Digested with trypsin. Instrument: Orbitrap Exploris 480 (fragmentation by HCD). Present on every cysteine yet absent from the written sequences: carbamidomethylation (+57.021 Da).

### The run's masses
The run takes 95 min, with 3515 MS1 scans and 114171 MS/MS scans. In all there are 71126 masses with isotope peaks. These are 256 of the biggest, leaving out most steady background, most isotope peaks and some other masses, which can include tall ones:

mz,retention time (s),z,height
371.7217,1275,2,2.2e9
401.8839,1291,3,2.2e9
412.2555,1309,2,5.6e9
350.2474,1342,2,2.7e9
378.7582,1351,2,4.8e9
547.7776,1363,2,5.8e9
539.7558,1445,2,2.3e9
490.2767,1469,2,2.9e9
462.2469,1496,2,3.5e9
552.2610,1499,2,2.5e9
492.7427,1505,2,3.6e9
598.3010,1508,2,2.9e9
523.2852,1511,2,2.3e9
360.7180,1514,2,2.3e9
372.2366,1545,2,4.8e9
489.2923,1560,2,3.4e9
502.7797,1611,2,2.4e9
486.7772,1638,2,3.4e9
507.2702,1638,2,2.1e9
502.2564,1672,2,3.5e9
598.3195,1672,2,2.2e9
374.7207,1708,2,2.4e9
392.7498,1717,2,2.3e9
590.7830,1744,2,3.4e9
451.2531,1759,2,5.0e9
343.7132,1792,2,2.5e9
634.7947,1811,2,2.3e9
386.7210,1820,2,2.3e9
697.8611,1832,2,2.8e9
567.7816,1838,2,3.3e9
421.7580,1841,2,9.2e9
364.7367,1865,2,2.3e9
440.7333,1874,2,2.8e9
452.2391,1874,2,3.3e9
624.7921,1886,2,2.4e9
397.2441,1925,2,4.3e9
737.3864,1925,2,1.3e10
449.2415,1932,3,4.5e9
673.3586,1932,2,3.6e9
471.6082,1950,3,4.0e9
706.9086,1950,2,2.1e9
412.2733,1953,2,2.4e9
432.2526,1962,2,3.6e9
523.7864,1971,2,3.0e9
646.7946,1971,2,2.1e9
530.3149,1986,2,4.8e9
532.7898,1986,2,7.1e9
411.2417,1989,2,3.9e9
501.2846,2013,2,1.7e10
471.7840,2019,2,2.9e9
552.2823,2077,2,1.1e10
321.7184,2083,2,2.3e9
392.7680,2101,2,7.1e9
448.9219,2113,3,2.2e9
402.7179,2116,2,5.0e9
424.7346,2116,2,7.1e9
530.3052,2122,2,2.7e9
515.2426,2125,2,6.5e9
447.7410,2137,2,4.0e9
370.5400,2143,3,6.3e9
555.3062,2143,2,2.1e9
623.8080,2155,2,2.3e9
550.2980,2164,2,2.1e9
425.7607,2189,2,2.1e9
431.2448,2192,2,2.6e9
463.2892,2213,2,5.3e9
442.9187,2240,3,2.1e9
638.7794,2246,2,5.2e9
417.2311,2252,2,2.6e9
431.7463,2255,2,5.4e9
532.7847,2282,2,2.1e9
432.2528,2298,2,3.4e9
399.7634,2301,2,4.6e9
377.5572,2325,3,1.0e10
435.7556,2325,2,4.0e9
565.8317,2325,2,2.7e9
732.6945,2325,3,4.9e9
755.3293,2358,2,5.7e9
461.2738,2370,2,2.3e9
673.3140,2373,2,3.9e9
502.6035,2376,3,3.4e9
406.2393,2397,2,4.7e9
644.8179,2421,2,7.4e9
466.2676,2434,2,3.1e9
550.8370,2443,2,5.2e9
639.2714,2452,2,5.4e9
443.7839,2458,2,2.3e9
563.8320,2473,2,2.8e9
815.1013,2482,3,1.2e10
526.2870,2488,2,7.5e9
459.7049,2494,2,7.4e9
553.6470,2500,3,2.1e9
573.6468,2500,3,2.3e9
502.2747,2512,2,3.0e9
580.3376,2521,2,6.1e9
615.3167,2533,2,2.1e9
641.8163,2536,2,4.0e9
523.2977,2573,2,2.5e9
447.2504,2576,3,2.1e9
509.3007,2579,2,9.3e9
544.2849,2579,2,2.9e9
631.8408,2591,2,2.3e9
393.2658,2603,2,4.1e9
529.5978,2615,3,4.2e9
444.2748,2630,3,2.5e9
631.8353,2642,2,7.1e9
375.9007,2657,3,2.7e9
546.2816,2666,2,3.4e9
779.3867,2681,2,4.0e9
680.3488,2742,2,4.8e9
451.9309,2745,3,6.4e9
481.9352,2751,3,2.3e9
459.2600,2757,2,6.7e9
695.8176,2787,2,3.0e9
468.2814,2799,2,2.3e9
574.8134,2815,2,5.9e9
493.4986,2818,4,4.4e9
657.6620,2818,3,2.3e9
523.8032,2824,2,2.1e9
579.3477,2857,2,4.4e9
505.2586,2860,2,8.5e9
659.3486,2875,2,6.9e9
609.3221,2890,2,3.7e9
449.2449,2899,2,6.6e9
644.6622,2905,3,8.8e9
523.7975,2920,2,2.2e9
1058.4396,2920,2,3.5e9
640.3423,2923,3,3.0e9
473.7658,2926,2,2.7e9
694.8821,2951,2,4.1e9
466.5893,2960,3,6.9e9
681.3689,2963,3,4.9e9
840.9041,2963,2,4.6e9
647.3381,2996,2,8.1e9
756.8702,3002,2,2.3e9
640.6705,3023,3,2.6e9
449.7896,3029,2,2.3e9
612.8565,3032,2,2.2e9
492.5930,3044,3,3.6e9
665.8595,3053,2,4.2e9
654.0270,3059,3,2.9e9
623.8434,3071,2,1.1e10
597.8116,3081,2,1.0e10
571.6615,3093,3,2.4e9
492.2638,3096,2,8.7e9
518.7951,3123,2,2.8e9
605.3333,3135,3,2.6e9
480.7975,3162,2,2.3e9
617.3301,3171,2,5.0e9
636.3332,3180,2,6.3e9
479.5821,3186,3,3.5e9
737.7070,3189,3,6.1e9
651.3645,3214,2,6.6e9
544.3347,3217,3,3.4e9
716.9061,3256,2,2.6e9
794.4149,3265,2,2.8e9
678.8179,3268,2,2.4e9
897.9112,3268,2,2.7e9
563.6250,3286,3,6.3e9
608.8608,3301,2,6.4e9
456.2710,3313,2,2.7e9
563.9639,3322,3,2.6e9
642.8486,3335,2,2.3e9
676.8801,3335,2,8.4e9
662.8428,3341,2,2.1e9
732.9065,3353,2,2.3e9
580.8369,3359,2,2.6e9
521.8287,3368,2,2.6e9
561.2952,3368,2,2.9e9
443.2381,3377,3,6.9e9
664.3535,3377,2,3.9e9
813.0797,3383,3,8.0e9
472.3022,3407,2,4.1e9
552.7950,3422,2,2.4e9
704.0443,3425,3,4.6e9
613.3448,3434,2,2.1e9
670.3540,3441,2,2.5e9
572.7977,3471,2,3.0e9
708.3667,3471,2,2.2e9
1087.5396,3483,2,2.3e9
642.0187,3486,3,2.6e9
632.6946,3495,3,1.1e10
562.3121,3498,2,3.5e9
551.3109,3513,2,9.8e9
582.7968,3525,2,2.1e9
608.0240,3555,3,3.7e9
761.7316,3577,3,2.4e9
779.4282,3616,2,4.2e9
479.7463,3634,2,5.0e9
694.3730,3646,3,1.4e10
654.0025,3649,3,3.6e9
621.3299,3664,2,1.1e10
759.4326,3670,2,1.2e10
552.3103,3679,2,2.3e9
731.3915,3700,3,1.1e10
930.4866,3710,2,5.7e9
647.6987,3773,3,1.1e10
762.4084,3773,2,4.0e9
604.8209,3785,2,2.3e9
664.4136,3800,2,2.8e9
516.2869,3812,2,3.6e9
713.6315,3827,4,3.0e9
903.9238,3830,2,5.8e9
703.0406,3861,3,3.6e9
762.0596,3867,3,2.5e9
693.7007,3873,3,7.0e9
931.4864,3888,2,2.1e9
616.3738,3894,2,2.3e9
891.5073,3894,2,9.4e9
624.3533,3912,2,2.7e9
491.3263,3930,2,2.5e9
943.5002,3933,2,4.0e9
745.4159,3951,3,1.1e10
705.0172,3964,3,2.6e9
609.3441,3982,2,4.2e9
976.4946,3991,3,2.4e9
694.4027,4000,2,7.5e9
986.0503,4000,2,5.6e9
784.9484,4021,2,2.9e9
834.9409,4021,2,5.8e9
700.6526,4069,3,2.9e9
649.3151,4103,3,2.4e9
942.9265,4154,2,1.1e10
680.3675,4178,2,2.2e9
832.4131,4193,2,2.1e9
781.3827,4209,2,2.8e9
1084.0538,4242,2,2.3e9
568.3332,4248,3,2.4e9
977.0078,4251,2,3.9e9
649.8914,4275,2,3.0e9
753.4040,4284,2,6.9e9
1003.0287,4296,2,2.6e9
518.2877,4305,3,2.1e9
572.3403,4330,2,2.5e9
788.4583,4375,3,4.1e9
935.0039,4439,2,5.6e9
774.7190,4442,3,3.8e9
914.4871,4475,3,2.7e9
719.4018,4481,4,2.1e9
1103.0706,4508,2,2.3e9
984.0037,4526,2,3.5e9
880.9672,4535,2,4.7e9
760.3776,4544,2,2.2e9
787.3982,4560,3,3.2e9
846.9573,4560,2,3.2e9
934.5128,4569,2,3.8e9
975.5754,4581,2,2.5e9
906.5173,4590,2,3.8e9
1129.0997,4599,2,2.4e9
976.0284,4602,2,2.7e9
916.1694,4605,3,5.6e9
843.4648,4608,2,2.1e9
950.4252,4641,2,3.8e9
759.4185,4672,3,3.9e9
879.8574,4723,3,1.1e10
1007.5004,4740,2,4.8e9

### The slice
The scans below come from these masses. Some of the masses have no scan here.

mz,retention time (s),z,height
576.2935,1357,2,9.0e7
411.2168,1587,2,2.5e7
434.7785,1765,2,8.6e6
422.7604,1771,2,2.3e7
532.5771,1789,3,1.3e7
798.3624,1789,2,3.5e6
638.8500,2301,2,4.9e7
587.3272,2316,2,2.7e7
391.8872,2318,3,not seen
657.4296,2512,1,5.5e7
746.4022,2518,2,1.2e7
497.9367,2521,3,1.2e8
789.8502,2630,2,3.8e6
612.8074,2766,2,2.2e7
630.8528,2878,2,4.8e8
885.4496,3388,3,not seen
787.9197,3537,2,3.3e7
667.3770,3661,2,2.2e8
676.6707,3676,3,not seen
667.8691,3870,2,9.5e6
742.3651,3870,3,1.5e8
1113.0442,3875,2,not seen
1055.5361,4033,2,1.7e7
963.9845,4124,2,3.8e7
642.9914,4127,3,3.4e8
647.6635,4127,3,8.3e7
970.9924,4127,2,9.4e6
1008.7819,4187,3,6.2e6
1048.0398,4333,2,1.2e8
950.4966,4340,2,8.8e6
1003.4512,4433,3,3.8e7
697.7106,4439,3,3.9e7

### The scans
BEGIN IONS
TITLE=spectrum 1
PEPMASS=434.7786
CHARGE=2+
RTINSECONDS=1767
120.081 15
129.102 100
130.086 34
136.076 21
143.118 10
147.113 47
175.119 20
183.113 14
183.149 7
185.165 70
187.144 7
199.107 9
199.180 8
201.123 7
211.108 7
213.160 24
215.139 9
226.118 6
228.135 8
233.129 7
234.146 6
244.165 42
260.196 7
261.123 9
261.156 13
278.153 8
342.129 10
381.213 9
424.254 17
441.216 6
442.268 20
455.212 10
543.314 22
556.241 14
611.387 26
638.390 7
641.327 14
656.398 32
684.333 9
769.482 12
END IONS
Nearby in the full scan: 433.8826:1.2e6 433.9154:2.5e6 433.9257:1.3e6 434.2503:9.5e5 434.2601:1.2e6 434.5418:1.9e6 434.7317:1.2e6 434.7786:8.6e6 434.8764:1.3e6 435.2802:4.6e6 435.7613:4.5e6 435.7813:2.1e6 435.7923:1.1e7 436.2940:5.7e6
Putative peptide: VLITPTPK
Confidence in the match: almost certain, 98%
Peaks accounted for: 147.113: y1 +K, 244.165: y2 +P, 442.268: y4 +PT, 543.314: y5 +T, 656.398: y6 +I, 769.482: y7 +L, 213.160: b2 +VL, 129.102: y1-H2O, 130.086: y1-NH3, 424.254: y4-H2O, 638.390: y6-H2O, 185.165: a2, 187.144: int IT-CO, 199.107: int TP, 215.139: int IT

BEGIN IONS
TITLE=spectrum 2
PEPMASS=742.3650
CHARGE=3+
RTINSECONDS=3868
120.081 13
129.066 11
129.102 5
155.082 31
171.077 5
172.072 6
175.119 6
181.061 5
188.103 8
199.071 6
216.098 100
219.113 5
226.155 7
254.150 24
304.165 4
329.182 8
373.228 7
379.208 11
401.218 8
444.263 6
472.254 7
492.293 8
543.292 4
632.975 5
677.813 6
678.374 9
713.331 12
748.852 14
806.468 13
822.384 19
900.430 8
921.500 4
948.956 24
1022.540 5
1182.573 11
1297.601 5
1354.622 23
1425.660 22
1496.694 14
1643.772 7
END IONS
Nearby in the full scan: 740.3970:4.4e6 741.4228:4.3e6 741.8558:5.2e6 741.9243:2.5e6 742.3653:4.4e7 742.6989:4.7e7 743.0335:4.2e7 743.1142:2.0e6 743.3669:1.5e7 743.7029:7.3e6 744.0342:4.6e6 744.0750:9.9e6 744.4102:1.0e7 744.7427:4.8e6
Putative peptide: TNLPGVFAAGDCTN[+0.9840]KWIGFR
Confidence in the match: almost certain, 99%
Peaks accounted for: 175.119: y1 +R, 379.208: y3 +GF, 492.293: y4 +I, 678.374: y5 +W, 806.468: y6 +K, 921.500: y7 +N[+0.9840], 1022.540: y8 +T, 1182.573: y9 +C, 1297.601: y10 +D, 1354.622: y11 +G, 677.813: y11^2, 1425.660: y12 +A, 713.331: y12^2, 1496.694: y13 +A, 748.852: y13^2, 1643.772: y14 +F, 822.384: y14^2, 900.430: y16^2 +GV, 948.956: y17^2 +P, 632.975: y17^3, 216.098: b2 +TN, 329.182: b3 +L, 199.071: b2-NH3, 188.103: a2, 129.066: int AG, 155.082: int PG, 219.113: int FA, 254.150: int PGV, 304.165: int GVF, 401.218: int PGVF, 472.254: int PGVFA, 543.292: int N[+0.9840]KWI, 120.081: immonium F

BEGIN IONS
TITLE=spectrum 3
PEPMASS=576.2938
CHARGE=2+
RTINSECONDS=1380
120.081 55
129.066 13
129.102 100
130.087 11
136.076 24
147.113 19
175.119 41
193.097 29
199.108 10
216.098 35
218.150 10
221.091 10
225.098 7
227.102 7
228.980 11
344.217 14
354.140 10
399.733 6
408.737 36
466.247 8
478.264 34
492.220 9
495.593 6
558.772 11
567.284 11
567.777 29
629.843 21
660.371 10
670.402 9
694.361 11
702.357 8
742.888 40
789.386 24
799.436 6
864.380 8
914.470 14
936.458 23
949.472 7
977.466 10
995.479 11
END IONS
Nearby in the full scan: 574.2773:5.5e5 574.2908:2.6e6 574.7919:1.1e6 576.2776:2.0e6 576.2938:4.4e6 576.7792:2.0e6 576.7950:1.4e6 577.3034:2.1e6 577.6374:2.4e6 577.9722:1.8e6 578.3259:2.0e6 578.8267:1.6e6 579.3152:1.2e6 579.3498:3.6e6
Putative peptide: no confident match

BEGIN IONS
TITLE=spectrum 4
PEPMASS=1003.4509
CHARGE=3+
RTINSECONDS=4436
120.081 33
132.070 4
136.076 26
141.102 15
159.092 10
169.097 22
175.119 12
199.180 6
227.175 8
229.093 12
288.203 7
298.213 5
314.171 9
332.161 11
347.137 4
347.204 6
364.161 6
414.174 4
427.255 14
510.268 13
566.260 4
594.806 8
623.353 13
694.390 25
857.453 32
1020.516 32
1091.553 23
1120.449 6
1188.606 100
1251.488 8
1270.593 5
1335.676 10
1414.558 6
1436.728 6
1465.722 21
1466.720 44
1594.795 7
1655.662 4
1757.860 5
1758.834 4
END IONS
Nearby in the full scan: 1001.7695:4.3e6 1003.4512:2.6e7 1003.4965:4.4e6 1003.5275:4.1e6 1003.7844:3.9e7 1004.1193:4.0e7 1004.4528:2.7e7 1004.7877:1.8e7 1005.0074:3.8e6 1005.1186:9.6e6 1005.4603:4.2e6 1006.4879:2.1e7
Putative peptide: GGNYEWEFHMYGTTFPAYYALYATR
Confidence in the match: almost certain, 99%
Peaks accounted for: 175.119: y1 +R, 347.204: y3 +AT, 510.268: y4 +Y, 623.353: y5 +L, 694.390: y6 +A, 857.453: y7 +Y, 1020.516: y8 +Y, 1091.553: y9 +A, 1188.606: y10 +P, 594.806: y10^2, 1335.676: y11 +F, 1436.728: y12 +T, 1594.795: y14 +GT, 1757.860: y15 +Y, 229.093: b3 +GGN, 1120.449: b9, 1251.488: b10 +M, 1414.558: b11 +Y, 1655.662: b14-H2O, 141.102: int PA-CO, 169.097: int PA, 332.161: int PAY, 566.260: int PAYYA, 120.081: immonium F, 136.076: immonium Y, 159.092: immonium W

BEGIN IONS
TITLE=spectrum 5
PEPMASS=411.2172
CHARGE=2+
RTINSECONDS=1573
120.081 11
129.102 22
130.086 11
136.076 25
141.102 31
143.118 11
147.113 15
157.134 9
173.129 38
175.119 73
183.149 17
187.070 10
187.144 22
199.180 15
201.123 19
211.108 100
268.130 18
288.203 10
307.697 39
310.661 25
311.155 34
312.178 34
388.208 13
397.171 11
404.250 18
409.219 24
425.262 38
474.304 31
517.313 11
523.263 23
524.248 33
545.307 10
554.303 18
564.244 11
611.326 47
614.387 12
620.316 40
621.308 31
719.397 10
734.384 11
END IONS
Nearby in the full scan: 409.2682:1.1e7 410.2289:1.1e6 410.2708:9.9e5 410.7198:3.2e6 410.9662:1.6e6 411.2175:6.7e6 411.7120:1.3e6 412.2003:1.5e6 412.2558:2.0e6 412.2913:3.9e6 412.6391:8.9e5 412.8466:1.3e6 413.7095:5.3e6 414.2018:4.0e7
Putative peptide: no reliable match

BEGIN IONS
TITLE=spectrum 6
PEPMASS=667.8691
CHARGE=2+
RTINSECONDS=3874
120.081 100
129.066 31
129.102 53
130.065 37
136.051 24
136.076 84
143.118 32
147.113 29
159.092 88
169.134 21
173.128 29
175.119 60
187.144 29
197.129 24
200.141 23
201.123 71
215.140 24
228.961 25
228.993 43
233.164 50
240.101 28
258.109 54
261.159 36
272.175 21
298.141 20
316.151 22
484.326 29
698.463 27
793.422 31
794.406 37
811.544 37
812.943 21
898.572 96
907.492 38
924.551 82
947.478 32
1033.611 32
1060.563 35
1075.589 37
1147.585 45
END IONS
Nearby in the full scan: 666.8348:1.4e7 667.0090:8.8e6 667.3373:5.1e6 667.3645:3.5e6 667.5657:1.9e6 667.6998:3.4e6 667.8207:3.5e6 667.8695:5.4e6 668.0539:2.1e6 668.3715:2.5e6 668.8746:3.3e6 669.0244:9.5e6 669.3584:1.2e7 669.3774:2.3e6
Putative peptide: LSNLIIN[+0.9840]DYLR
Confidence in the match: about even, 40%
Runners-up: LSN[+0.9840]LIINDYLR (less likely, 15%)
The peaks do not settle the modification site.
Peaks accounted for (first sequence): 175.119: y1 +R, 794.406: y6, 907.492: y7 +I, 201.123: b2 +LS, 298.141: b3-NH3, 173.128: a2, 136.076: immonium Y

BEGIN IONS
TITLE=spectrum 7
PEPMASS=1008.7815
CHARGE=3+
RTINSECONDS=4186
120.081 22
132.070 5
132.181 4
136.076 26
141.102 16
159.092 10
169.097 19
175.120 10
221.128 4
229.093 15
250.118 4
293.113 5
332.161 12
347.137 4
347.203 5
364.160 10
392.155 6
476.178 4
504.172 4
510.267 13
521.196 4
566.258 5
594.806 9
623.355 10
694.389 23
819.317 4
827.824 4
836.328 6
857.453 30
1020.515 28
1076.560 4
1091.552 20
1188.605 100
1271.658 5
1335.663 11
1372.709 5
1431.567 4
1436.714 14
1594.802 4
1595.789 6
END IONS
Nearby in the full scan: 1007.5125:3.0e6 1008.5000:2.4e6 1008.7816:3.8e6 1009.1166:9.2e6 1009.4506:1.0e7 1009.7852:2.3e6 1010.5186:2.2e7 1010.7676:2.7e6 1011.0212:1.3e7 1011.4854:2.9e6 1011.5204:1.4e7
Against scan 4, this peptide measures about 15.99 Da heavier. Recurring here: scan 4's y7, y8, y9, y10, y10^2, y11, y12 and y14.
Putative peptide: GGNYEWEFHM[+15.9949]YGTTFPAYYALYATR
Confidence in the match: almost certain, 99%
Peaks accounted for: 175.120: y1 +R, 347.203: y3 +AT, 510.267: y4 +Y, 623.355: y5 +L, 694.389: y6 +A, 857.453: y7 +Y, 1020.515: y8 +Y, 1091.552: y9 +A, 1188.605: y10 +P, 594.806: y10^2, 1335.663: y11 +F, 1436.714: y12 +T, 1594.802: y14 +GT, 229.093: b3 +GGN, 392.155: b4 +Y, 521.196: b5 +E, 836.328: b7 +WE, 504.172: b5-NH3, 364.160: a4, 141.102: int PA-CO, 169.097: int PA, 293.113: int YE, 332.161: int PAY, 566.258: int PAYYA, 120.081: immonium F, 136.076: immonium Y, 159.092: immonium W

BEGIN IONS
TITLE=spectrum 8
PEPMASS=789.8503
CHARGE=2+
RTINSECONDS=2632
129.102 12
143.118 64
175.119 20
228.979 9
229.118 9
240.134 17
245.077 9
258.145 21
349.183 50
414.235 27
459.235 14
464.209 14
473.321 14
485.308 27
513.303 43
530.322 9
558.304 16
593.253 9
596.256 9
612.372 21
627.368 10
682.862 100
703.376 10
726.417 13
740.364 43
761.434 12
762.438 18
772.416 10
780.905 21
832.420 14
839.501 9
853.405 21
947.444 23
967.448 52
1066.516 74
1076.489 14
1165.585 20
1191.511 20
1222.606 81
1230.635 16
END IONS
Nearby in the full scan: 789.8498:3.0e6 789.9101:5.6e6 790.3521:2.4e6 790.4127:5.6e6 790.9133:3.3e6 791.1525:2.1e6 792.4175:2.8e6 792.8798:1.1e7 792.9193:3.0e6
Putative peptide: [-17.0265]-QYLDEDEDDLRGK
Confidence in the match: highly likely, 90%
Peaks accounted for: 473.321: y4, 703.376: y6 +DD, 832.420: y7 +E, 947.444: y8 +D, 1076.489: y9 +E, 1191.511: y10 +D, 596.256: y10^2, 129.102: y1-H2O

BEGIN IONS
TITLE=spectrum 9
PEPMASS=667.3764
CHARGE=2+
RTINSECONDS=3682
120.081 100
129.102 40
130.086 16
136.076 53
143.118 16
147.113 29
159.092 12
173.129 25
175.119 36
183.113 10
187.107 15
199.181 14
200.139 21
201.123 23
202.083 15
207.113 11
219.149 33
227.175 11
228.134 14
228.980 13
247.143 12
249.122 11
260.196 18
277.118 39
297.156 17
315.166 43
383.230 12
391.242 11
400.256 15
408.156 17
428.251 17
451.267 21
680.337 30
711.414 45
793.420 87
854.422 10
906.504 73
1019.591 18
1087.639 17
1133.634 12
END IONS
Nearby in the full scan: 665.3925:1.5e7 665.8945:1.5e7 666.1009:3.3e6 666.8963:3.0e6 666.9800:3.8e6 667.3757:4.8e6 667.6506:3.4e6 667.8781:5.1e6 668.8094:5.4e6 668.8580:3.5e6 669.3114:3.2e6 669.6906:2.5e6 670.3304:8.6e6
Putative peptide: LSNLIINDYLR
Confidence in the match: almost certain, 99%
Peaks accounted for: 175.119: y1 +R, 451.267: y3 +YL, 680.337: y5 +ND, 793.420: y6 +I, 906.504: y7 +I, 1019.591: y8 +L, 1133.634: y9 +N, 201.123: b2 +LS, 315.166: b3 +N, 428.251: b4 +L, 183.113: b2-H2O, 297.156: b3-H2O, 173.129: a2, 400.256: a4, 199.181: int LI-CO, 200.139: int NL-CO, 202.083: int SN, 227.175: int LI, 228.134: int NL, 136.076: immonium Y

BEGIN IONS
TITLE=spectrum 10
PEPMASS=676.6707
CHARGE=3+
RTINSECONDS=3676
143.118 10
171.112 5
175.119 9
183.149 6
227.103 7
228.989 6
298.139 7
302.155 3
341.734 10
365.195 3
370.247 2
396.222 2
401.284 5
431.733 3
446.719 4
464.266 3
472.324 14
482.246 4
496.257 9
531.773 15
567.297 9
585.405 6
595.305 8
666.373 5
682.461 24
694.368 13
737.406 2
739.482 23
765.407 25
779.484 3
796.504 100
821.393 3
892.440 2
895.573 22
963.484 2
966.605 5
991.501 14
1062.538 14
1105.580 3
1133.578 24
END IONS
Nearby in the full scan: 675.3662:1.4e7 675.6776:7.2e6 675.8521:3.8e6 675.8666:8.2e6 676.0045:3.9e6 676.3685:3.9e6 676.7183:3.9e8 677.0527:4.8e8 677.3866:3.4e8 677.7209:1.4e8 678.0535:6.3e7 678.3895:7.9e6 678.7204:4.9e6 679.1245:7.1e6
Putative peptide: no peptide assigned

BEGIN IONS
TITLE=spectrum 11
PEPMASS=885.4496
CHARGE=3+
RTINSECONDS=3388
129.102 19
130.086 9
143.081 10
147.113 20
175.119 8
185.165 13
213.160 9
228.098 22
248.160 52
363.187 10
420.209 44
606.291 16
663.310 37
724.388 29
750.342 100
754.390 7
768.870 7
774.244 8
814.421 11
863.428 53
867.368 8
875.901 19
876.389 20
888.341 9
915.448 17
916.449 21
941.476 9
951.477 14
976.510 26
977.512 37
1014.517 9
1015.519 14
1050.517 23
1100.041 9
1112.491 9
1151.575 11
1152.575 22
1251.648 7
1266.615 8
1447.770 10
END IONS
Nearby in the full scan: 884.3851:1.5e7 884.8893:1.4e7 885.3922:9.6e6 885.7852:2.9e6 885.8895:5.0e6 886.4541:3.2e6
Putative peptide: LVENVSMGVAFQIESVHGAGSPAAQR
Confidence in the match: highly likely, 90%
Peaks accounted for: 175.119: y1 +R, 814.421: y9, 951.477: y10 +H, 1266.615: y13 +ESV, 754.390: y15^2 +QI, 863.428: y17^2 +AF, 941.476: y19^2 +GV, 1050.517: y21^2 +SM, 1100.041: y22^2 +V, 213.160: b2 +LV, 185.165: a2

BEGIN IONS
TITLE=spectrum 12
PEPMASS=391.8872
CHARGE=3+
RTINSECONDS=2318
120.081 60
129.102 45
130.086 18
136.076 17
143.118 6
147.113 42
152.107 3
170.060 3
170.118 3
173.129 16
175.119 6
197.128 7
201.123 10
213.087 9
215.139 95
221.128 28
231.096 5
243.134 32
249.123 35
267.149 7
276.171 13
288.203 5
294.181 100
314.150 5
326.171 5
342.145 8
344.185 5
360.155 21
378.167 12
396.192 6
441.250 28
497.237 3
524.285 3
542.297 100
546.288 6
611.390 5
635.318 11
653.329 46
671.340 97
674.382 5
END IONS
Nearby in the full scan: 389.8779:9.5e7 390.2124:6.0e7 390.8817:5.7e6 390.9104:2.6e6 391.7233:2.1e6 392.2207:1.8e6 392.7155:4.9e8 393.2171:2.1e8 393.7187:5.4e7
Putative peptide: TVADLKEEIR
Confidence in the match: more likely than not, 75%
Peaks accounted for: 175.119: y1 +R, 288.203: y2 +I, 546.288: y4 +EE, 674.382: y5 +K, 201.123: b2 +TV, 173.129: a2

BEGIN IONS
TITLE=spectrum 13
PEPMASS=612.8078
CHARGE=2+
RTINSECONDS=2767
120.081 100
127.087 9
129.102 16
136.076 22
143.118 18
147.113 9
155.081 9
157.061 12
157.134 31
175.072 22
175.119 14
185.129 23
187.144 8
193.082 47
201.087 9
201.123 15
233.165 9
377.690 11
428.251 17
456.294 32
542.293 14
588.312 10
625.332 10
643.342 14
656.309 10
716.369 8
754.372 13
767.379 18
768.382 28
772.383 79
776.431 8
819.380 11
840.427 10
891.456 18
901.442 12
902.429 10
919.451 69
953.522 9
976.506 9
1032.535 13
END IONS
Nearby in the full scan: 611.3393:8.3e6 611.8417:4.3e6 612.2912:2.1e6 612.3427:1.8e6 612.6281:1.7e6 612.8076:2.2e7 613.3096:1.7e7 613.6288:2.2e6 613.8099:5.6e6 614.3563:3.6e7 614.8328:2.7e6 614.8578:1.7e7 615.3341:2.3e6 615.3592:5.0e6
Putative peptide: no peptide assigned

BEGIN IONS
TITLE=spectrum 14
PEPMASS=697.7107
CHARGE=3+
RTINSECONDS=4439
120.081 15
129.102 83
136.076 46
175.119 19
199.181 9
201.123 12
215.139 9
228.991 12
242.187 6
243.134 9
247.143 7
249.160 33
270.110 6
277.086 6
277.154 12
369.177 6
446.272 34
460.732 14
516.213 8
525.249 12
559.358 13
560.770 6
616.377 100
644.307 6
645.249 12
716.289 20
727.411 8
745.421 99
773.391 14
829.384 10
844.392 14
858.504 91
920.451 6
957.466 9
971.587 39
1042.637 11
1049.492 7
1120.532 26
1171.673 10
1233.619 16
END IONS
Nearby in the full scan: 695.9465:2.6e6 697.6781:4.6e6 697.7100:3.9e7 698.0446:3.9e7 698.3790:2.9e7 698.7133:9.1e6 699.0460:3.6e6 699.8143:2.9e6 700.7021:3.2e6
Putative peptide: not identified

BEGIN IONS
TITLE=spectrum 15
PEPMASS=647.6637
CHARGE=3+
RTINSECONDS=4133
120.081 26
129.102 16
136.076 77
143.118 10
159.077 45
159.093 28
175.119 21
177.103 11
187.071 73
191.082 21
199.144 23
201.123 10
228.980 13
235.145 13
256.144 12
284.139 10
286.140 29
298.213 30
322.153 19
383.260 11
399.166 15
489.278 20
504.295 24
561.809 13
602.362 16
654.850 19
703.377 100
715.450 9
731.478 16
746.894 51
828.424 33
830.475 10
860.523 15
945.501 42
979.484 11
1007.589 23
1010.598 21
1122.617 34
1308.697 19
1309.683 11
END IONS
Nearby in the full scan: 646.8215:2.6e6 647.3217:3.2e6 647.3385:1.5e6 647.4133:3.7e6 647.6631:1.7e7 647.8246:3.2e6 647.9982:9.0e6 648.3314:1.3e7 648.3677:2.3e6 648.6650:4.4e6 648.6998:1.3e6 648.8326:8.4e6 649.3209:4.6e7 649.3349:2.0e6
Putative peptide: DAVYSPWEYESALK[+14.0157]LR
Confidence in the match: less likely, 25%
Runners-up: DAVYSPWE[+14.0157]YESALKLR (less likely, 5%); DAVYSPWEYE[+14.0157]SALKLR (less likely, 5%)
The peaks do not settle the modification site.
Peaks accounted for (first sequence): 175.119: y1 +R, 1122.617: y9, 561.809: y9^2, 1308.697: y10 +W, 654.850: y10^2, 703.377: y11^2 +P, 746.894: y12^2 +S, 828.424: y13^2 +Y, 187.071: b2 +DA, 286.140: b3 +V, 159.077: a2, 256.144: int PW-CO, 284.139: int PW, 136.076: immonium Y, 159.093: immonium W

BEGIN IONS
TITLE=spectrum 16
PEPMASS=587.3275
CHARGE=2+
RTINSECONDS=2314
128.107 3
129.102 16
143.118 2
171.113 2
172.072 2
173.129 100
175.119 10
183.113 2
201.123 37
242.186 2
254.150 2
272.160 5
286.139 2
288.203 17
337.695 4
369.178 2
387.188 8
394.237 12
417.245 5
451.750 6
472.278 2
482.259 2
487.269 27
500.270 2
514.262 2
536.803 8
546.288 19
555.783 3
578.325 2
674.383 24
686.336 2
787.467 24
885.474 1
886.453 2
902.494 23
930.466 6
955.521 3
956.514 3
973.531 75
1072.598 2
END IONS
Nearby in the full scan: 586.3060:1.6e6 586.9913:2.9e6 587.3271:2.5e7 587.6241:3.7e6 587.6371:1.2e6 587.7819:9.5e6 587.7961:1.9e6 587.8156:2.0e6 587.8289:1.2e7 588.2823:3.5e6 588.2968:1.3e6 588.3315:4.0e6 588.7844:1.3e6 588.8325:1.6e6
Putative peptide: TVADLKEEIR
Confidence in the match: almost certain, 99%
Peaks accounted for: 175.119: y1 +R, 288.203: y2 +I, 417.245: y3 +E, 546.288: y4 +E, 674.383: y5 +K, 337.695: y5^2, 787.467: y6 +L, 394.237: y6^2, 902.494: y7 +D, 451.750: y7^2, 973.531: y8 +A, 487.269: y8^2, 1072.598: y9 +V, 536.803: y9^2, 201.123: b2 +TV, 272.160: b3 +A, 387.188: b4 +D, 500.270: b5 +L, 886.453: b8 +KEE, 885.474: y7-NH3, 955.521: y8-H2O, 183.113: b2-H2O, 254.150: b3-H2O, 369.178: b4-H2O, 482.259: b5-H2O, 173.129: a2, 472.278: a5, 578.325: prec-H2O^2, 143.118: int VA-CO, 171.113: int VA, 242.186: int LK, 286.139: int VAD

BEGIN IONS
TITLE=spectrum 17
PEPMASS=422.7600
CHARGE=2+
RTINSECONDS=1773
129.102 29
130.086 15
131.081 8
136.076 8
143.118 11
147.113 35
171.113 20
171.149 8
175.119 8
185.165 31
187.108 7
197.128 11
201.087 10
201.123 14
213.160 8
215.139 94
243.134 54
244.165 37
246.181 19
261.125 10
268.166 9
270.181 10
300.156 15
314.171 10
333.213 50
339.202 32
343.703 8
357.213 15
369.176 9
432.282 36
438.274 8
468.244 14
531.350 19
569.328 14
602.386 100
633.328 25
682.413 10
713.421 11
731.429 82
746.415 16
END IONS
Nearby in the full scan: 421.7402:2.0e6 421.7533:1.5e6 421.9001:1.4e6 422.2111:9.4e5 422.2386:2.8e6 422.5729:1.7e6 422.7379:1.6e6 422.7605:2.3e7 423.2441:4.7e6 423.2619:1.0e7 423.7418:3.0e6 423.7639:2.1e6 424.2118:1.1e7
Putative peptide: IEAVVSVK
Confidence in the match: almost certain, 99%
Peaks accounted for: 147.113: y1 +K, 246.181: y2 +V, 333.213: y3 +S, 432.282: y4 +V, 531.350: y5 +V, 602.386: y6 +A, 731.429: y7 +E, 243.134: b2 +IE, 314.171: b3 +A, 129.102: y1-H2O, 130.086: y1-NH3, 713.421: y7-H2O, 357.213: y7-H2O^2, 215.139: a2, 143.118: int AV-CO, 171.113: int AV, 187.108: int VS, 201.087: int EA, 270.181: int AVV, 300.156: int EAV

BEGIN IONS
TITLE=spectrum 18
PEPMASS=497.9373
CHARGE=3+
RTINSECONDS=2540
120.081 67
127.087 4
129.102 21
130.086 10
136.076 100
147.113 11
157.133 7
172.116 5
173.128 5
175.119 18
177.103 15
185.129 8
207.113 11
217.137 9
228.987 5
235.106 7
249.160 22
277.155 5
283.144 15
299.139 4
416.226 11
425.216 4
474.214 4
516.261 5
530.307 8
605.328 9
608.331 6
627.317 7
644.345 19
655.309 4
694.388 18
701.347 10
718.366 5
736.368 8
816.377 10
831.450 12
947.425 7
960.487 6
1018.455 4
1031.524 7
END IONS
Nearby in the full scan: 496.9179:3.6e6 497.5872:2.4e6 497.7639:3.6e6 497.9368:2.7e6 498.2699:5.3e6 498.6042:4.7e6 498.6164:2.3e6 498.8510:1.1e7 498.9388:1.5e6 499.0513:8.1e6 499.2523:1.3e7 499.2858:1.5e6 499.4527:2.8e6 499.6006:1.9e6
Putative peptide: LYALAEHGLVSYR
Confidence in the match: almost certain, 99%
Peaks accounted for: 175.119: y1 +R, 425.216: y3 +SY, 694.388: y6 +GLV, 831.450: y7 +H, 416.226: y7^2, 960.487: y8 +E, 1031.524: y9 +A, 516.261: y9^2, 608.331: y11^2 +AL, 277.155: b2 +LY, 249.160: a2, 157.133: int AL-CO, 185.129: int AL, 207.113: int YA-CO, 235.106: int YA, 136.076: immonium Y

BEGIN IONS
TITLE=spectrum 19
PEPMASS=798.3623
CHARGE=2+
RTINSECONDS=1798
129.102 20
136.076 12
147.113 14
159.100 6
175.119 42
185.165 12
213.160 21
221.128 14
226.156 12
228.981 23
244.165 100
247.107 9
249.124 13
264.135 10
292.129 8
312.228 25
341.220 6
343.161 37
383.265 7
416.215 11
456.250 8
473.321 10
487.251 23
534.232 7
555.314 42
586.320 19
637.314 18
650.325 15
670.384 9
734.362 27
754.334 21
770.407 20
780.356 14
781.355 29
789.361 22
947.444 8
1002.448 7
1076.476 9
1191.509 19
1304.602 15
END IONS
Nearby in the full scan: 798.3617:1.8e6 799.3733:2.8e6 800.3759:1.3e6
Relative to scan 8, the neutral mass is about 17.02 Da heavier. The peaks in common include that scan's y4, y8, y9 and y10.
Putative peptide: QYLDEDEDDLRGK
Confidence in the match: almost certain, 99%
Peaks accounted for: 147.113: y1 +K, 473.321: y4 +LRG, 947.444: y8, 1076.476: y9 +E, 1191.509: y10 +D, 1304.602: y11 +L, 292.129: b2 +QY, 129.102: y1-H2O, 264.135: a2, 789.361: prec-H2O^2, 136.076: immonium Y

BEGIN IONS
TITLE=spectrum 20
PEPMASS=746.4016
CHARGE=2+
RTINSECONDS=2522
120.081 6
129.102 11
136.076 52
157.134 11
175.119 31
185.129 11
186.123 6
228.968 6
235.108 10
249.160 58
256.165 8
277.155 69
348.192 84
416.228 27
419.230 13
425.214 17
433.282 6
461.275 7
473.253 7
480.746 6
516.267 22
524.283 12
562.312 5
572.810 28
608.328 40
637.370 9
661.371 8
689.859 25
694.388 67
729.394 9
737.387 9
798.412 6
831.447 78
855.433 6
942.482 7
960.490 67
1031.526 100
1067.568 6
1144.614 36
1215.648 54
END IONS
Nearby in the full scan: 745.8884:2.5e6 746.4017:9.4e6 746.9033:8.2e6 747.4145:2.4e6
The same neutral mass as scan 18, at another charge and at about the same time. Recurring here: scan 18's y3, y6, y7, y7^2, y8, y9, y9^2 and y11^2.
Putative peptide: LYALAEHGLVSYR
Confidence in the match: almost certain, 99%
Peaks accounted for: 175.119: y1 +R, 425.214: y3 +SY, 524.283: y4 +V, 637.370: y5 +L, 694.388: y6 +G, 831.447: y7 +H, 416.228: y7^2, 960.490: y8 +E, 480.746: y8^2, 1031.526: y9 +A, 516.267: y9^2, 1144.614: y10 +L, 572.810: y10^2, 1215.648: y11 +A, 608.328: y11^2, 689.859: y12^2 +Y, 277.155: b2 +LY, 348.192: b3 +A, 461.275: b4 +L, 798.412: b7 +AEH, 855.433: b8 +G, 942.482: y8-H2O, 249.160: a2, 433.282: a4, 157.134: int AL-CO, 185.129: int AL, 235.108: int YA, 256.165: int ALA, 419.230: int YALA, 136.076: immonium Y

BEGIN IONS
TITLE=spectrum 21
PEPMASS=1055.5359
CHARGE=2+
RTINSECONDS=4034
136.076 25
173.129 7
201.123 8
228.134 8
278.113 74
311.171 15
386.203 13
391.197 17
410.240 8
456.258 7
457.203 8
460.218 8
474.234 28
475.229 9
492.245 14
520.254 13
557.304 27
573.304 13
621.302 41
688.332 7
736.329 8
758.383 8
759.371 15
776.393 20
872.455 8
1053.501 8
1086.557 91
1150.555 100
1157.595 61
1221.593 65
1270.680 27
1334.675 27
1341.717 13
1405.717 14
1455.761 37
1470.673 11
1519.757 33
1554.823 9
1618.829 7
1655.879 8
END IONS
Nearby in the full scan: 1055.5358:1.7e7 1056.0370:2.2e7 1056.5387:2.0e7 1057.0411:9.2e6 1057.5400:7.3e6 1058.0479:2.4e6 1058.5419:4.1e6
Putative peptide: YNITVNAIAPGFIDTPM[+15.9949]TR
Confidence in the match: almost certain, 99%
Peaks accounted for: 520.254: y4, 621.302: y5 +T, 736.329: y6 +D, 1053.501: y9 +GFI, 1150.555: y10 +P, 1221.593: y11 +A, 1334.675: y12 +I, 1405.717: y13 +A, 1519.757: y14 +N, 1618.829: y15 +V, 278.113: b2 +YN, 391.197: b3 +I, 492.245: b4 +T, 776.393: b7 +VNA, 456.258: y4-CH4SO, 557.304: y5-CH4SO, 1086.557: y10-CH4SO, 1157.595: y11-CH4SO, 1270.680: y12-CH4SO, 1341.717: y13-CH4SO, 1455.761: y14-CH4SO, 1554.823: y15-CH4SO, 1655.879: y16-CH4SO, 474.234: b4-H2O, 573.304: b5-H2O, 688.332: b6-NH3, 758.383: b7-H2O, 759.371: b7-NH3, 872.455: b8-NH3, 173.129: int TV-CO, 201.123: int TV, 228.134: int NI, 386.203: int TVNA, 136.076: immonium Y

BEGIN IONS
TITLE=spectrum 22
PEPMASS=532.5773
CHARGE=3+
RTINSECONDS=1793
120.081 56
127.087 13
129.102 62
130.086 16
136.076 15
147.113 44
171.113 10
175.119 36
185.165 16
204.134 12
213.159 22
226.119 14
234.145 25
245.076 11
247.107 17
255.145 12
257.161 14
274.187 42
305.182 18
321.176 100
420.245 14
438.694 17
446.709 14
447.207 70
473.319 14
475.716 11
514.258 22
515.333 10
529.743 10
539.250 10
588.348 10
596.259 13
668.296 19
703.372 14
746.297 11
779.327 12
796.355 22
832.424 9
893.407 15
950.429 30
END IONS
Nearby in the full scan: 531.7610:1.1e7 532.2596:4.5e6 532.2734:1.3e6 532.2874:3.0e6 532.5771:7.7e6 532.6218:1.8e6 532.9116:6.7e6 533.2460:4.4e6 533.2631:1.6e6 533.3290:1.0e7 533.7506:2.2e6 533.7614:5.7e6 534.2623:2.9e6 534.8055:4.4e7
Compared with scan 8, the neutral mass is about 17.02 Da heavier. The peaks in common include scan 8's y4, y6 and y10^2.
Putative peptide: QYLDEDEDDLRGK
Confidence in the match: almost certain, 99%
Peaks accounted for: 147.113: y1 +K, 204.134: y2 +G, 473.319: y4 +LR, 588.348: y5 +D, 703.372: y6 +D, 596.259: y10^2, 129.102: y1-H2O, 130.086: y1-NH3, 529.743: y9-H2O^2, 746.297: b6-H2O, 136.076: immonium Y

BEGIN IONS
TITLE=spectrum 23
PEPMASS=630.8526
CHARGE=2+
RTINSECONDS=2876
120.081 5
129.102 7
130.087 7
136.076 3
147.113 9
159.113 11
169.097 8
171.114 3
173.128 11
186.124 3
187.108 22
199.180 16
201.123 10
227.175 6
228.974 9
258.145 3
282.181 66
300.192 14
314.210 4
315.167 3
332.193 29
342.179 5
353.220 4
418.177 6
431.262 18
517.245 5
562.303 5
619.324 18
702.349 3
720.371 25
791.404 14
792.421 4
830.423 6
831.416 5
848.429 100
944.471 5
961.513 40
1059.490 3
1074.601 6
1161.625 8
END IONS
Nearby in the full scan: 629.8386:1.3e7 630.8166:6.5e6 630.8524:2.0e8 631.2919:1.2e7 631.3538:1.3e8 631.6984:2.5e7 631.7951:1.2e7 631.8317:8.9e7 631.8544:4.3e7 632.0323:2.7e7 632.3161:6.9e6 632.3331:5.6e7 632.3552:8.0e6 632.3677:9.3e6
Putative peptide: VSLLGATGMVGQK
Confidence in the match: almost certain, 99%
Peaks accounted for: 147.113: y1 +K, 332.193: y3 +GQ, 431.262: y4 +V, 562.303: y5 +M, 619.324: y6 +G, 720.371: y7 +T, 791.404: y8 +A, 848.429: y9 +G, 961.513: y10 +L, 1074.601: y11 +L, 1161.625: y12 +S, 187.108: b2 +VS, 300.192: b3 +L, 129.102: y1-H2O, 130.087: y1-NH3, 258.145: y2-NH3, 315.167: y3-NH3, 830.423: y9-H2O, 169.097: b2-H2O, 282.181: b3-H2O, 159.113: a2, 171.114: int LG, 173.128: int SL-CO, 199.180: int LL-CO, 201.123: int SL, 227.175: int LL, 314.210: int SLL

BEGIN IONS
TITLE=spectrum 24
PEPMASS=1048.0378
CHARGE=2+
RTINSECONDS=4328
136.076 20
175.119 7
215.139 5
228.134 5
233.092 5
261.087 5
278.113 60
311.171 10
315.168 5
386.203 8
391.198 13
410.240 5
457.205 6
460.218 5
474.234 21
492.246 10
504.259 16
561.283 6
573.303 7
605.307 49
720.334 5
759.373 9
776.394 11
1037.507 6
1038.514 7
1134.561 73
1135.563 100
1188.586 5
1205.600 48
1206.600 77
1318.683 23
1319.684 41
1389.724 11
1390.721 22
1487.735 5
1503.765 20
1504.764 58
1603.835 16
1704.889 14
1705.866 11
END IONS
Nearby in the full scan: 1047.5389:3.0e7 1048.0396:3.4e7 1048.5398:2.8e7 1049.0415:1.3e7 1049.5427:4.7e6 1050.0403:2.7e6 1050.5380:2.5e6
Putative peptide: YNITVNAIAPGFIDTPMTR at M+1
Confidence in the match: highly likely, 95%
Peaks accounted for: 175.119: y1 +R, 504.259: y4 +PMT, 605.307: y5 +T, 720.334: y6 +D, 1037.507: y9 +GFI, 1134.561: y10 +P, 1205.600: y11 +A, 1318.683: y12 +I, 1389.724: y13 +A, 1503.765: y14 +N, 278.113: b2 +YN, 391.198: b3 +I, 492.246: b4 +T, 776.394: b7 +VNA, 261.087: b2-NH3, 474.234: b4-H2O, 573.303: b5-H2O, 759.373: b7-NH3, 215.139: int IT, 228.134: int NI, 315.168: int TVN, 386.203: int TVNA, 136.076: immonium Y, 1038.514: y9 M+1, 1135.563: y10 M+1, 1206.600: y11 M+1, 1319.684: y12 M+1, 1390.721: y13 M+1, 1504.764: y14 M+1

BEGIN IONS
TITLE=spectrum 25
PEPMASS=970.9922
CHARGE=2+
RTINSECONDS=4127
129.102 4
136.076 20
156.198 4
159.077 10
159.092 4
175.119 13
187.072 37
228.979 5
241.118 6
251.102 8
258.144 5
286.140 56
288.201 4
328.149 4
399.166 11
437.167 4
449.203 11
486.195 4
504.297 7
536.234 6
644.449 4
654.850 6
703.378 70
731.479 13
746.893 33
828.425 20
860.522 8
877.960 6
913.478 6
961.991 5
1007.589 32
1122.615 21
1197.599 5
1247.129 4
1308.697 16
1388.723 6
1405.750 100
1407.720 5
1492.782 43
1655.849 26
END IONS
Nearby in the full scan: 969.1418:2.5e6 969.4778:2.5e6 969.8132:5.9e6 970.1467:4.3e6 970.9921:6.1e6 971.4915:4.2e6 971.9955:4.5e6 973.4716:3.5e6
Putative peptide: DAVYSPWEYESALK[+14.0157]LR
Confidence in the match: about even, 55%
Runners-up: DAVYSPWE[+14.0157]YESALKLR (less likely, 15%); DAVYSPWEYE[+14.0157]SALKLR (less likely, 15%)
The peaks do not settle the modification site.
Peaks accounted for (first sequence): 175.119: y1 +R, 288.201: y2 +L, 1122.615: y9, 1308.697: y10 +W, 654.850: y10^2, 1405.750: y11 +P, 703.378: y11^2, 1492.782: y12 +S, 746.893: y12^2, 1655.849: y13 +Y, 828.425: y13^2, 877.960: y14^2 +V, 913.478: y15^2 +A, 187.072: b2 +DA, 286.140: b3 +V, 449.203: b4 +Y, 536.234: b5 +S, 1388.723: y11-NH3, 159.077: a2, 258.144: a3, 961.991: prec-H2O^2, 251.102: int YS, 136.076: immonium Y, 159.092: immonium W

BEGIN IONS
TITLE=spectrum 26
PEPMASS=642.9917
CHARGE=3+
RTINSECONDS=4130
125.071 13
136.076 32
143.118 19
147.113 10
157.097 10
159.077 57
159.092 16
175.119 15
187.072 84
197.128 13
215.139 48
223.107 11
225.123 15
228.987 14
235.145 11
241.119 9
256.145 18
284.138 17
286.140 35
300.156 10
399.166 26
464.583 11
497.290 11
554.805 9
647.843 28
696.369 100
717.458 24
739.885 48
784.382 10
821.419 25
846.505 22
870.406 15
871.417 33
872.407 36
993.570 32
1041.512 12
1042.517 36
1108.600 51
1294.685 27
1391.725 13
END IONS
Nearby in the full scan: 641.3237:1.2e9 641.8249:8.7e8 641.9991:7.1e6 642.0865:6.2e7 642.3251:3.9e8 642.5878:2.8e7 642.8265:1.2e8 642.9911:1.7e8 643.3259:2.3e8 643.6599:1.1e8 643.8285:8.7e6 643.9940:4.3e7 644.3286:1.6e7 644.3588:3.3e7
Putative peptide: DAVYSPWEYESALKLR
Confidence in the match: highly likely, 90%
Peaks accounted for: 175.119: y1 +R, 1108.600: y9, 554.805: y9^2, 1294.685: y10 +W, 647.843: y10^2, 1391.725: y11 +P, 696.369: y11^2, 739.885: y12^2 +S, 821.419: y13^2 +Y, 187.072: b2 +DA, 286.140: b3 +V, 159.077: a2, 256.145: int PW-CO, 284.138: int PW, 136.076: immonium Y, 159.092: immonium W

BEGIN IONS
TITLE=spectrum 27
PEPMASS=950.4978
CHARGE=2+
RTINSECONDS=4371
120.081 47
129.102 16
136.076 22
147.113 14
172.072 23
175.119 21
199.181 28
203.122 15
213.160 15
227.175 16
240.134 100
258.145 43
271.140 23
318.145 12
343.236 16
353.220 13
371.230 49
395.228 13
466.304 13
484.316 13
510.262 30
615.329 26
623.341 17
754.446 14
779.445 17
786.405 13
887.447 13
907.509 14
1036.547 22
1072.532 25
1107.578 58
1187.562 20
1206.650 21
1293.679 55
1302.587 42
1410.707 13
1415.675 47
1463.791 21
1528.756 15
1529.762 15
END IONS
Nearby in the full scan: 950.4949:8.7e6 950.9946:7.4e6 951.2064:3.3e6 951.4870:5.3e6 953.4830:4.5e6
Putative peptide: TSFTGLSVAEQGIVSFTR
Confidence in the match: almost certain, 99%
Peaks accounted for: 175.119: y1 +R, 510.262: y4 +SFT, 779.445: y7 +GIV, 907.509: y8 +Q, 1036.547: y9 +E, 1107.578: y10 +A, 1206.650: y11 +V, 1293.679: y12 +S, 1463.791: y14 +GL, 318.145: b3-H2O, 240.134: int GLS-H2O, 258.145: int GLS, 371.230: int LSVA, 120.081: immonium F

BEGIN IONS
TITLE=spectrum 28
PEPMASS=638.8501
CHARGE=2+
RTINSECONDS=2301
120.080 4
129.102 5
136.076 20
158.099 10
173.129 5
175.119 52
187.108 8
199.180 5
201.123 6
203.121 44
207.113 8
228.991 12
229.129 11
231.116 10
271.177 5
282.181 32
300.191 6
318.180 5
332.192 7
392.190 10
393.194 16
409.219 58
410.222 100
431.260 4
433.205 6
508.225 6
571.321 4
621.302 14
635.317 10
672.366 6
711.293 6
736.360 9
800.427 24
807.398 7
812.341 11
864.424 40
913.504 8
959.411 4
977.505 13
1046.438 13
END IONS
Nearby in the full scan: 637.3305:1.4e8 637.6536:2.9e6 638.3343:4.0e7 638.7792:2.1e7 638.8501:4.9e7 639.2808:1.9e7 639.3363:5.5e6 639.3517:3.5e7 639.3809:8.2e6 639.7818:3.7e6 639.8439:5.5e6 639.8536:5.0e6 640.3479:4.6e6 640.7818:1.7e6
Relative to scan 23, the neutral mass is about 15.99 Da heavier. The peaks in common include scan 23's b2, b3, y3 and y4. Moved by the same mass: scan 23's y6 to 635.317, y7 to 736.360, y8 to 807.398, y9 to 864.424, y10 to 977.505.
Putative peptide: VSLLGATGM[+15.9949]VGQK
Confidence in the match: almost certain, 99%
Peaks accounted for: 332.192: y3 +GQK, 431.260: y4 +V, 635.317: y6 +GM[+15.9949], 736.360: y7 +T, 807.398: y8 +A, 864.424: y9 +G, 977.505: y10 +L, 187.108: b2 +VS, 300.191: b3 +L, 129.102: y1-H2O, 571.321: y6-CH4SO, 672.366: y7-CH4SO, 800.427: y9-CH4SO, 913.504: y10-CH4SO, 282.181: b3-H2O
Probable co-eluting peptide: MVSFTYDDNGK, 2+, precursor 638.78. Ions: 231.116: b2, 433.205: y4, 711.293: y6, 812.341: y7, 959.411: y8, 1046.438: y9

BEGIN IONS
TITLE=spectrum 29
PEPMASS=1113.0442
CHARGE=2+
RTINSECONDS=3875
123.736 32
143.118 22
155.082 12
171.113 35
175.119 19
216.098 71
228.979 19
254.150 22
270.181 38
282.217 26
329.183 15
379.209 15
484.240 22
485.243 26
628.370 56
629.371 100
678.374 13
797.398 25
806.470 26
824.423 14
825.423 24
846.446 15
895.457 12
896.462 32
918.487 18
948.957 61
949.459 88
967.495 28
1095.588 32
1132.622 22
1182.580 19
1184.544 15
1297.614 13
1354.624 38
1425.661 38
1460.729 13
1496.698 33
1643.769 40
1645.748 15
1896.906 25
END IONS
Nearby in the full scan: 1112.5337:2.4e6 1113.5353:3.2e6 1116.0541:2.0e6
Same neutral mass as scan 2, at another charge and at about the same time. Recurring here: that scan's y6, y9, y10, y11, y12, y13, y14 and y17^2.
Putative peptide: TNLPGVFAAGDCTN[+0.9840]KWIGFR
Confidence in the match: almost certain, 98%
Peaks accounted for: 175.119: y1 +R, 379.209: y3 +GF, 678.374: y5 +WI, 806.470: y6 +K, 1182.580: y9 +CTN[+0.9840], 1297.614: y10 +D, 1354.624: y11 +G, 1425.661: y12 +A, 1496.698: y13 +A, 1643.769: y14 +F, 1896.906: y17 +PGV, 948.957: y17^2, 216.098: b2 +TN, 329.183: b3 +L, 254.150: int PGV, 949.459: y17^2 M+1

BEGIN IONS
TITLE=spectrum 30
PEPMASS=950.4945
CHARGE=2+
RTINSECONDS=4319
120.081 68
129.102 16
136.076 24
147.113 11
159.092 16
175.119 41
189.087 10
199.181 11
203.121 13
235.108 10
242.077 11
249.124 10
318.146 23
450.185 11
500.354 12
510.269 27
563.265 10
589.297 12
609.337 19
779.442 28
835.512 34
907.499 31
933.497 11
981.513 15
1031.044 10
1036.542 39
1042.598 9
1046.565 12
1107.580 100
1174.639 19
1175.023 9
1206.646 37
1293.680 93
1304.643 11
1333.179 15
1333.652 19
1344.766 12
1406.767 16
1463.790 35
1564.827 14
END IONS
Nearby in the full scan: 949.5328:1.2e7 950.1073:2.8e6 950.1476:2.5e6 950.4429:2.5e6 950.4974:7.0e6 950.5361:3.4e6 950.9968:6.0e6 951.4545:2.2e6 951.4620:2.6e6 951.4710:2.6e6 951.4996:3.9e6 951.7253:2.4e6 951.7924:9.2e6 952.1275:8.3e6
The same precursor as scan 27. The peaks in common include scan 27's y4, y7, y8, y9, y10, y11, y12 and y14.
Putative peptide: TSFTGLSVAEQGIVSFTR
Confidence in the match: almost certain, 99%
Peaks accounted for: 175.119: y1 +R, 510.269: y4 +SFT, 609.337: y5 +V, 779.442: y7 +GI, 907.499: y8 +Q, 1036.542: y9 +E, 1107.580: y10 +A, 1206.646: y11 +V, 1293.680: y12 +S, 1406.767: y13 +L, 1463.790: y14 +G, 1564.827: y15 +T, 189.087: b2 +TS, 318.146: b3-H2O, 589.297: b6-H2O, 235.108: int SF, 249.124: int FT, 120.081: immonium F

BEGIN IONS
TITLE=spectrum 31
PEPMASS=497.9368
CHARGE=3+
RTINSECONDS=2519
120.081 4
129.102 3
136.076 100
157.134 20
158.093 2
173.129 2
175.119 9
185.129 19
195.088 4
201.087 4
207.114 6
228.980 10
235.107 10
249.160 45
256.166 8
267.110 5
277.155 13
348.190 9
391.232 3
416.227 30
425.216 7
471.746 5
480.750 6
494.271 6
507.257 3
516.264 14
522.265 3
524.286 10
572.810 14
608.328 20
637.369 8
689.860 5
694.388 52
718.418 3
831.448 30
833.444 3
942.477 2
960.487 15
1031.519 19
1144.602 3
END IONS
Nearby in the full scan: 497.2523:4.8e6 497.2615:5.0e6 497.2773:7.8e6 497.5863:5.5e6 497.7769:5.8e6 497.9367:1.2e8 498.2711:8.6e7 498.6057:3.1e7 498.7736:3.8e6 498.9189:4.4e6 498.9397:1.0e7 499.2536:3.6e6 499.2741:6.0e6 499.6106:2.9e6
The same neutral mass as scan 20, in a different charge state and at about the same time. Shared peaks include that scan's y8, y8^2, y9, y9^2, y10, y10^2, y11^2 and y12^2.
Putative peptide: LYALAEHGLVSYR
Confidence in the match: almost certain, 99%
Peaks accounted for: 175.119: y1 +R, 425.216: y3 +SY, 524.286: y4 +V, 637.369: y5 +L, 694.388: y6 +G, 831.448: y7 +H, 416.227: y7^2, 960.487: y8 +E, 480.750: y8^2, 1031.519: y9 +A, 516.264: y9^2, 1144.602: y10 +L, 572.810: y10^2, 608.328: y11^2 +A, 689.860: y12^2 +Y, 277.155: b2 +LY, 348.190: b3 +A, 158.093: y1-NH3, 507.257: y4-NH3, 942.477: y8-H2O, 471.746: y8-H2O^2, 249.160: a2, 157.134: int AL-CO, 185.129: int AL, 195.088: int HG, 201.087: int AE, 207.114: int YA-CO, 235.107: int YA, 256.166: int ALA, 267.110: int EH, 136.076: immonium Y

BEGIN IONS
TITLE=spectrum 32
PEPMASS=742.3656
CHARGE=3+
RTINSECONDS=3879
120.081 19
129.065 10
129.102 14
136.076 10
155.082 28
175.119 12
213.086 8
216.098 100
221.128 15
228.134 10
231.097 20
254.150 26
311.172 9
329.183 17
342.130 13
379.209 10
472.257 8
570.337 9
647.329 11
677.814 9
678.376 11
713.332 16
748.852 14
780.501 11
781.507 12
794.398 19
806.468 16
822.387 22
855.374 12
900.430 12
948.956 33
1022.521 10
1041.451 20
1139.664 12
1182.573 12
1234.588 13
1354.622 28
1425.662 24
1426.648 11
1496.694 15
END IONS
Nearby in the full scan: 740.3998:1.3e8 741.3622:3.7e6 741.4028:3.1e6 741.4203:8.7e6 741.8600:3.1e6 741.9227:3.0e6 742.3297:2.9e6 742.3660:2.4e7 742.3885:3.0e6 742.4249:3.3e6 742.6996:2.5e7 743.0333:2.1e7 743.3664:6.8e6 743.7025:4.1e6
Same neutral mass as scan 29, in a different charge state and at about the same time. Shared peaks include that scan's y3, y5, y6, y9, y11, y12, y13 and y17^2.
Putative peptide: TNLPGVFAAGDCTN[+0.9840]KWIGFR
Confidence in the match: almost certain, 98%
Peaks accounted for: 175.119: y1 +R, 379.209: y3 +GF, 678.376: y5 +WI, 806.468: y6 +K, 1182.573: y9 +CTN[+0.9840], 1354.622: y11 +GD, 677.814: y11^2, 1425.662: y12 +A, 713.332: y12^2, 1496.694: y13 +A, 748.852: y13^2, 822.387: y14^2 +F, 900.430: y16^2 +GV, 948.956: y17^2 +P, 216.098: b2 +TN, 329.183: b3 +L, 311.172: b3-H2O, 129.065: int AG, 155.082: int PG, 228.134: int NL, 254.150: int PGV, 472.257: int PGVFA, 120.081: immonium F

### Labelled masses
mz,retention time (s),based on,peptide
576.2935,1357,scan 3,unlabelled
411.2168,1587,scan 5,unlabelled
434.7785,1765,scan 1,VLITPTPK
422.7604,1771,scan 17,IEAVVSVK
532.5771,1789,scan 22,QYLDEDEDDLRGK
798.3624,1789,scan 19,QYLDEDEDDLRGK
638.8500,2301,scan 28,VSLLGATGM[+15.9949]VGQK
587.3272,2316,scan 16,TVADLKEEIR
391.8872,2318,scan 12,TVADLKEEIR (uncertain)
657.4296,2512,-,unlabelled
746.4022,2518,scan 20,LYALAEHGLVSYR
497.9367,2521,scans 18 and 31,LYALAEHGLVSYR
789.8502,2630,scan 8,[-17.0265]-QYLDEDEDDLRGK
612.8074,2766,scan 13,unlabelled
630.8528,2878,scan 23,VSLLGATGMVGQK
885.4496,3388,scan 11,LVENVSMGVAFQIESVHGAGSPAAQR
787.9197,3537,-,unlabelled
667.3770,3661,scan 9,LSNLIINDYLR
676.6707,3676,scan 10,unlabelled
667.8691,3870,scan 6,LSNLIIN[+0.9840]DYLR (only a guess)
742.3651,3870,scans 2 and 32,TNLPGVFAAGDCTN[+0.9840]KWIGFR
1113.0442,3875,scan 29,TNLPGVFAAGDCTN[+0.9840]KWIGFR
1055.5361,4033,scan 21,YNITVNAIAPGFIDTPM[+15.9949]TR
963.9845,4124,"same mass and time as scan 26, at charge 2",DAVYSPWEYESALKLR
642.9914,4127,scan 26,DAVYSPWEYESALKLR
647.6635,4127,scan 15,DAVYSPWEYESALK[+14.0157]LR (only a guess)
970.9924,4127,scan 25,DAVYSPWEYESALK[+14.0157]LR (site uncertain)
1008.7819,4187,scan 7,GGNYEWEFHM[+15.9949]YGTTFPAYYALYATR
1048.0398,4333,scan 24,YNITVNAIAPGFIDTPMTR at M+1
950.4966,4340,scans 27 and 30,TSFTGLSVAEQGIVSFTR
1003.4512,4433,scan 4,GGNYEWEFHMYGTTFPAYYALYATR
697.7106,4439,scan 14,unlabelled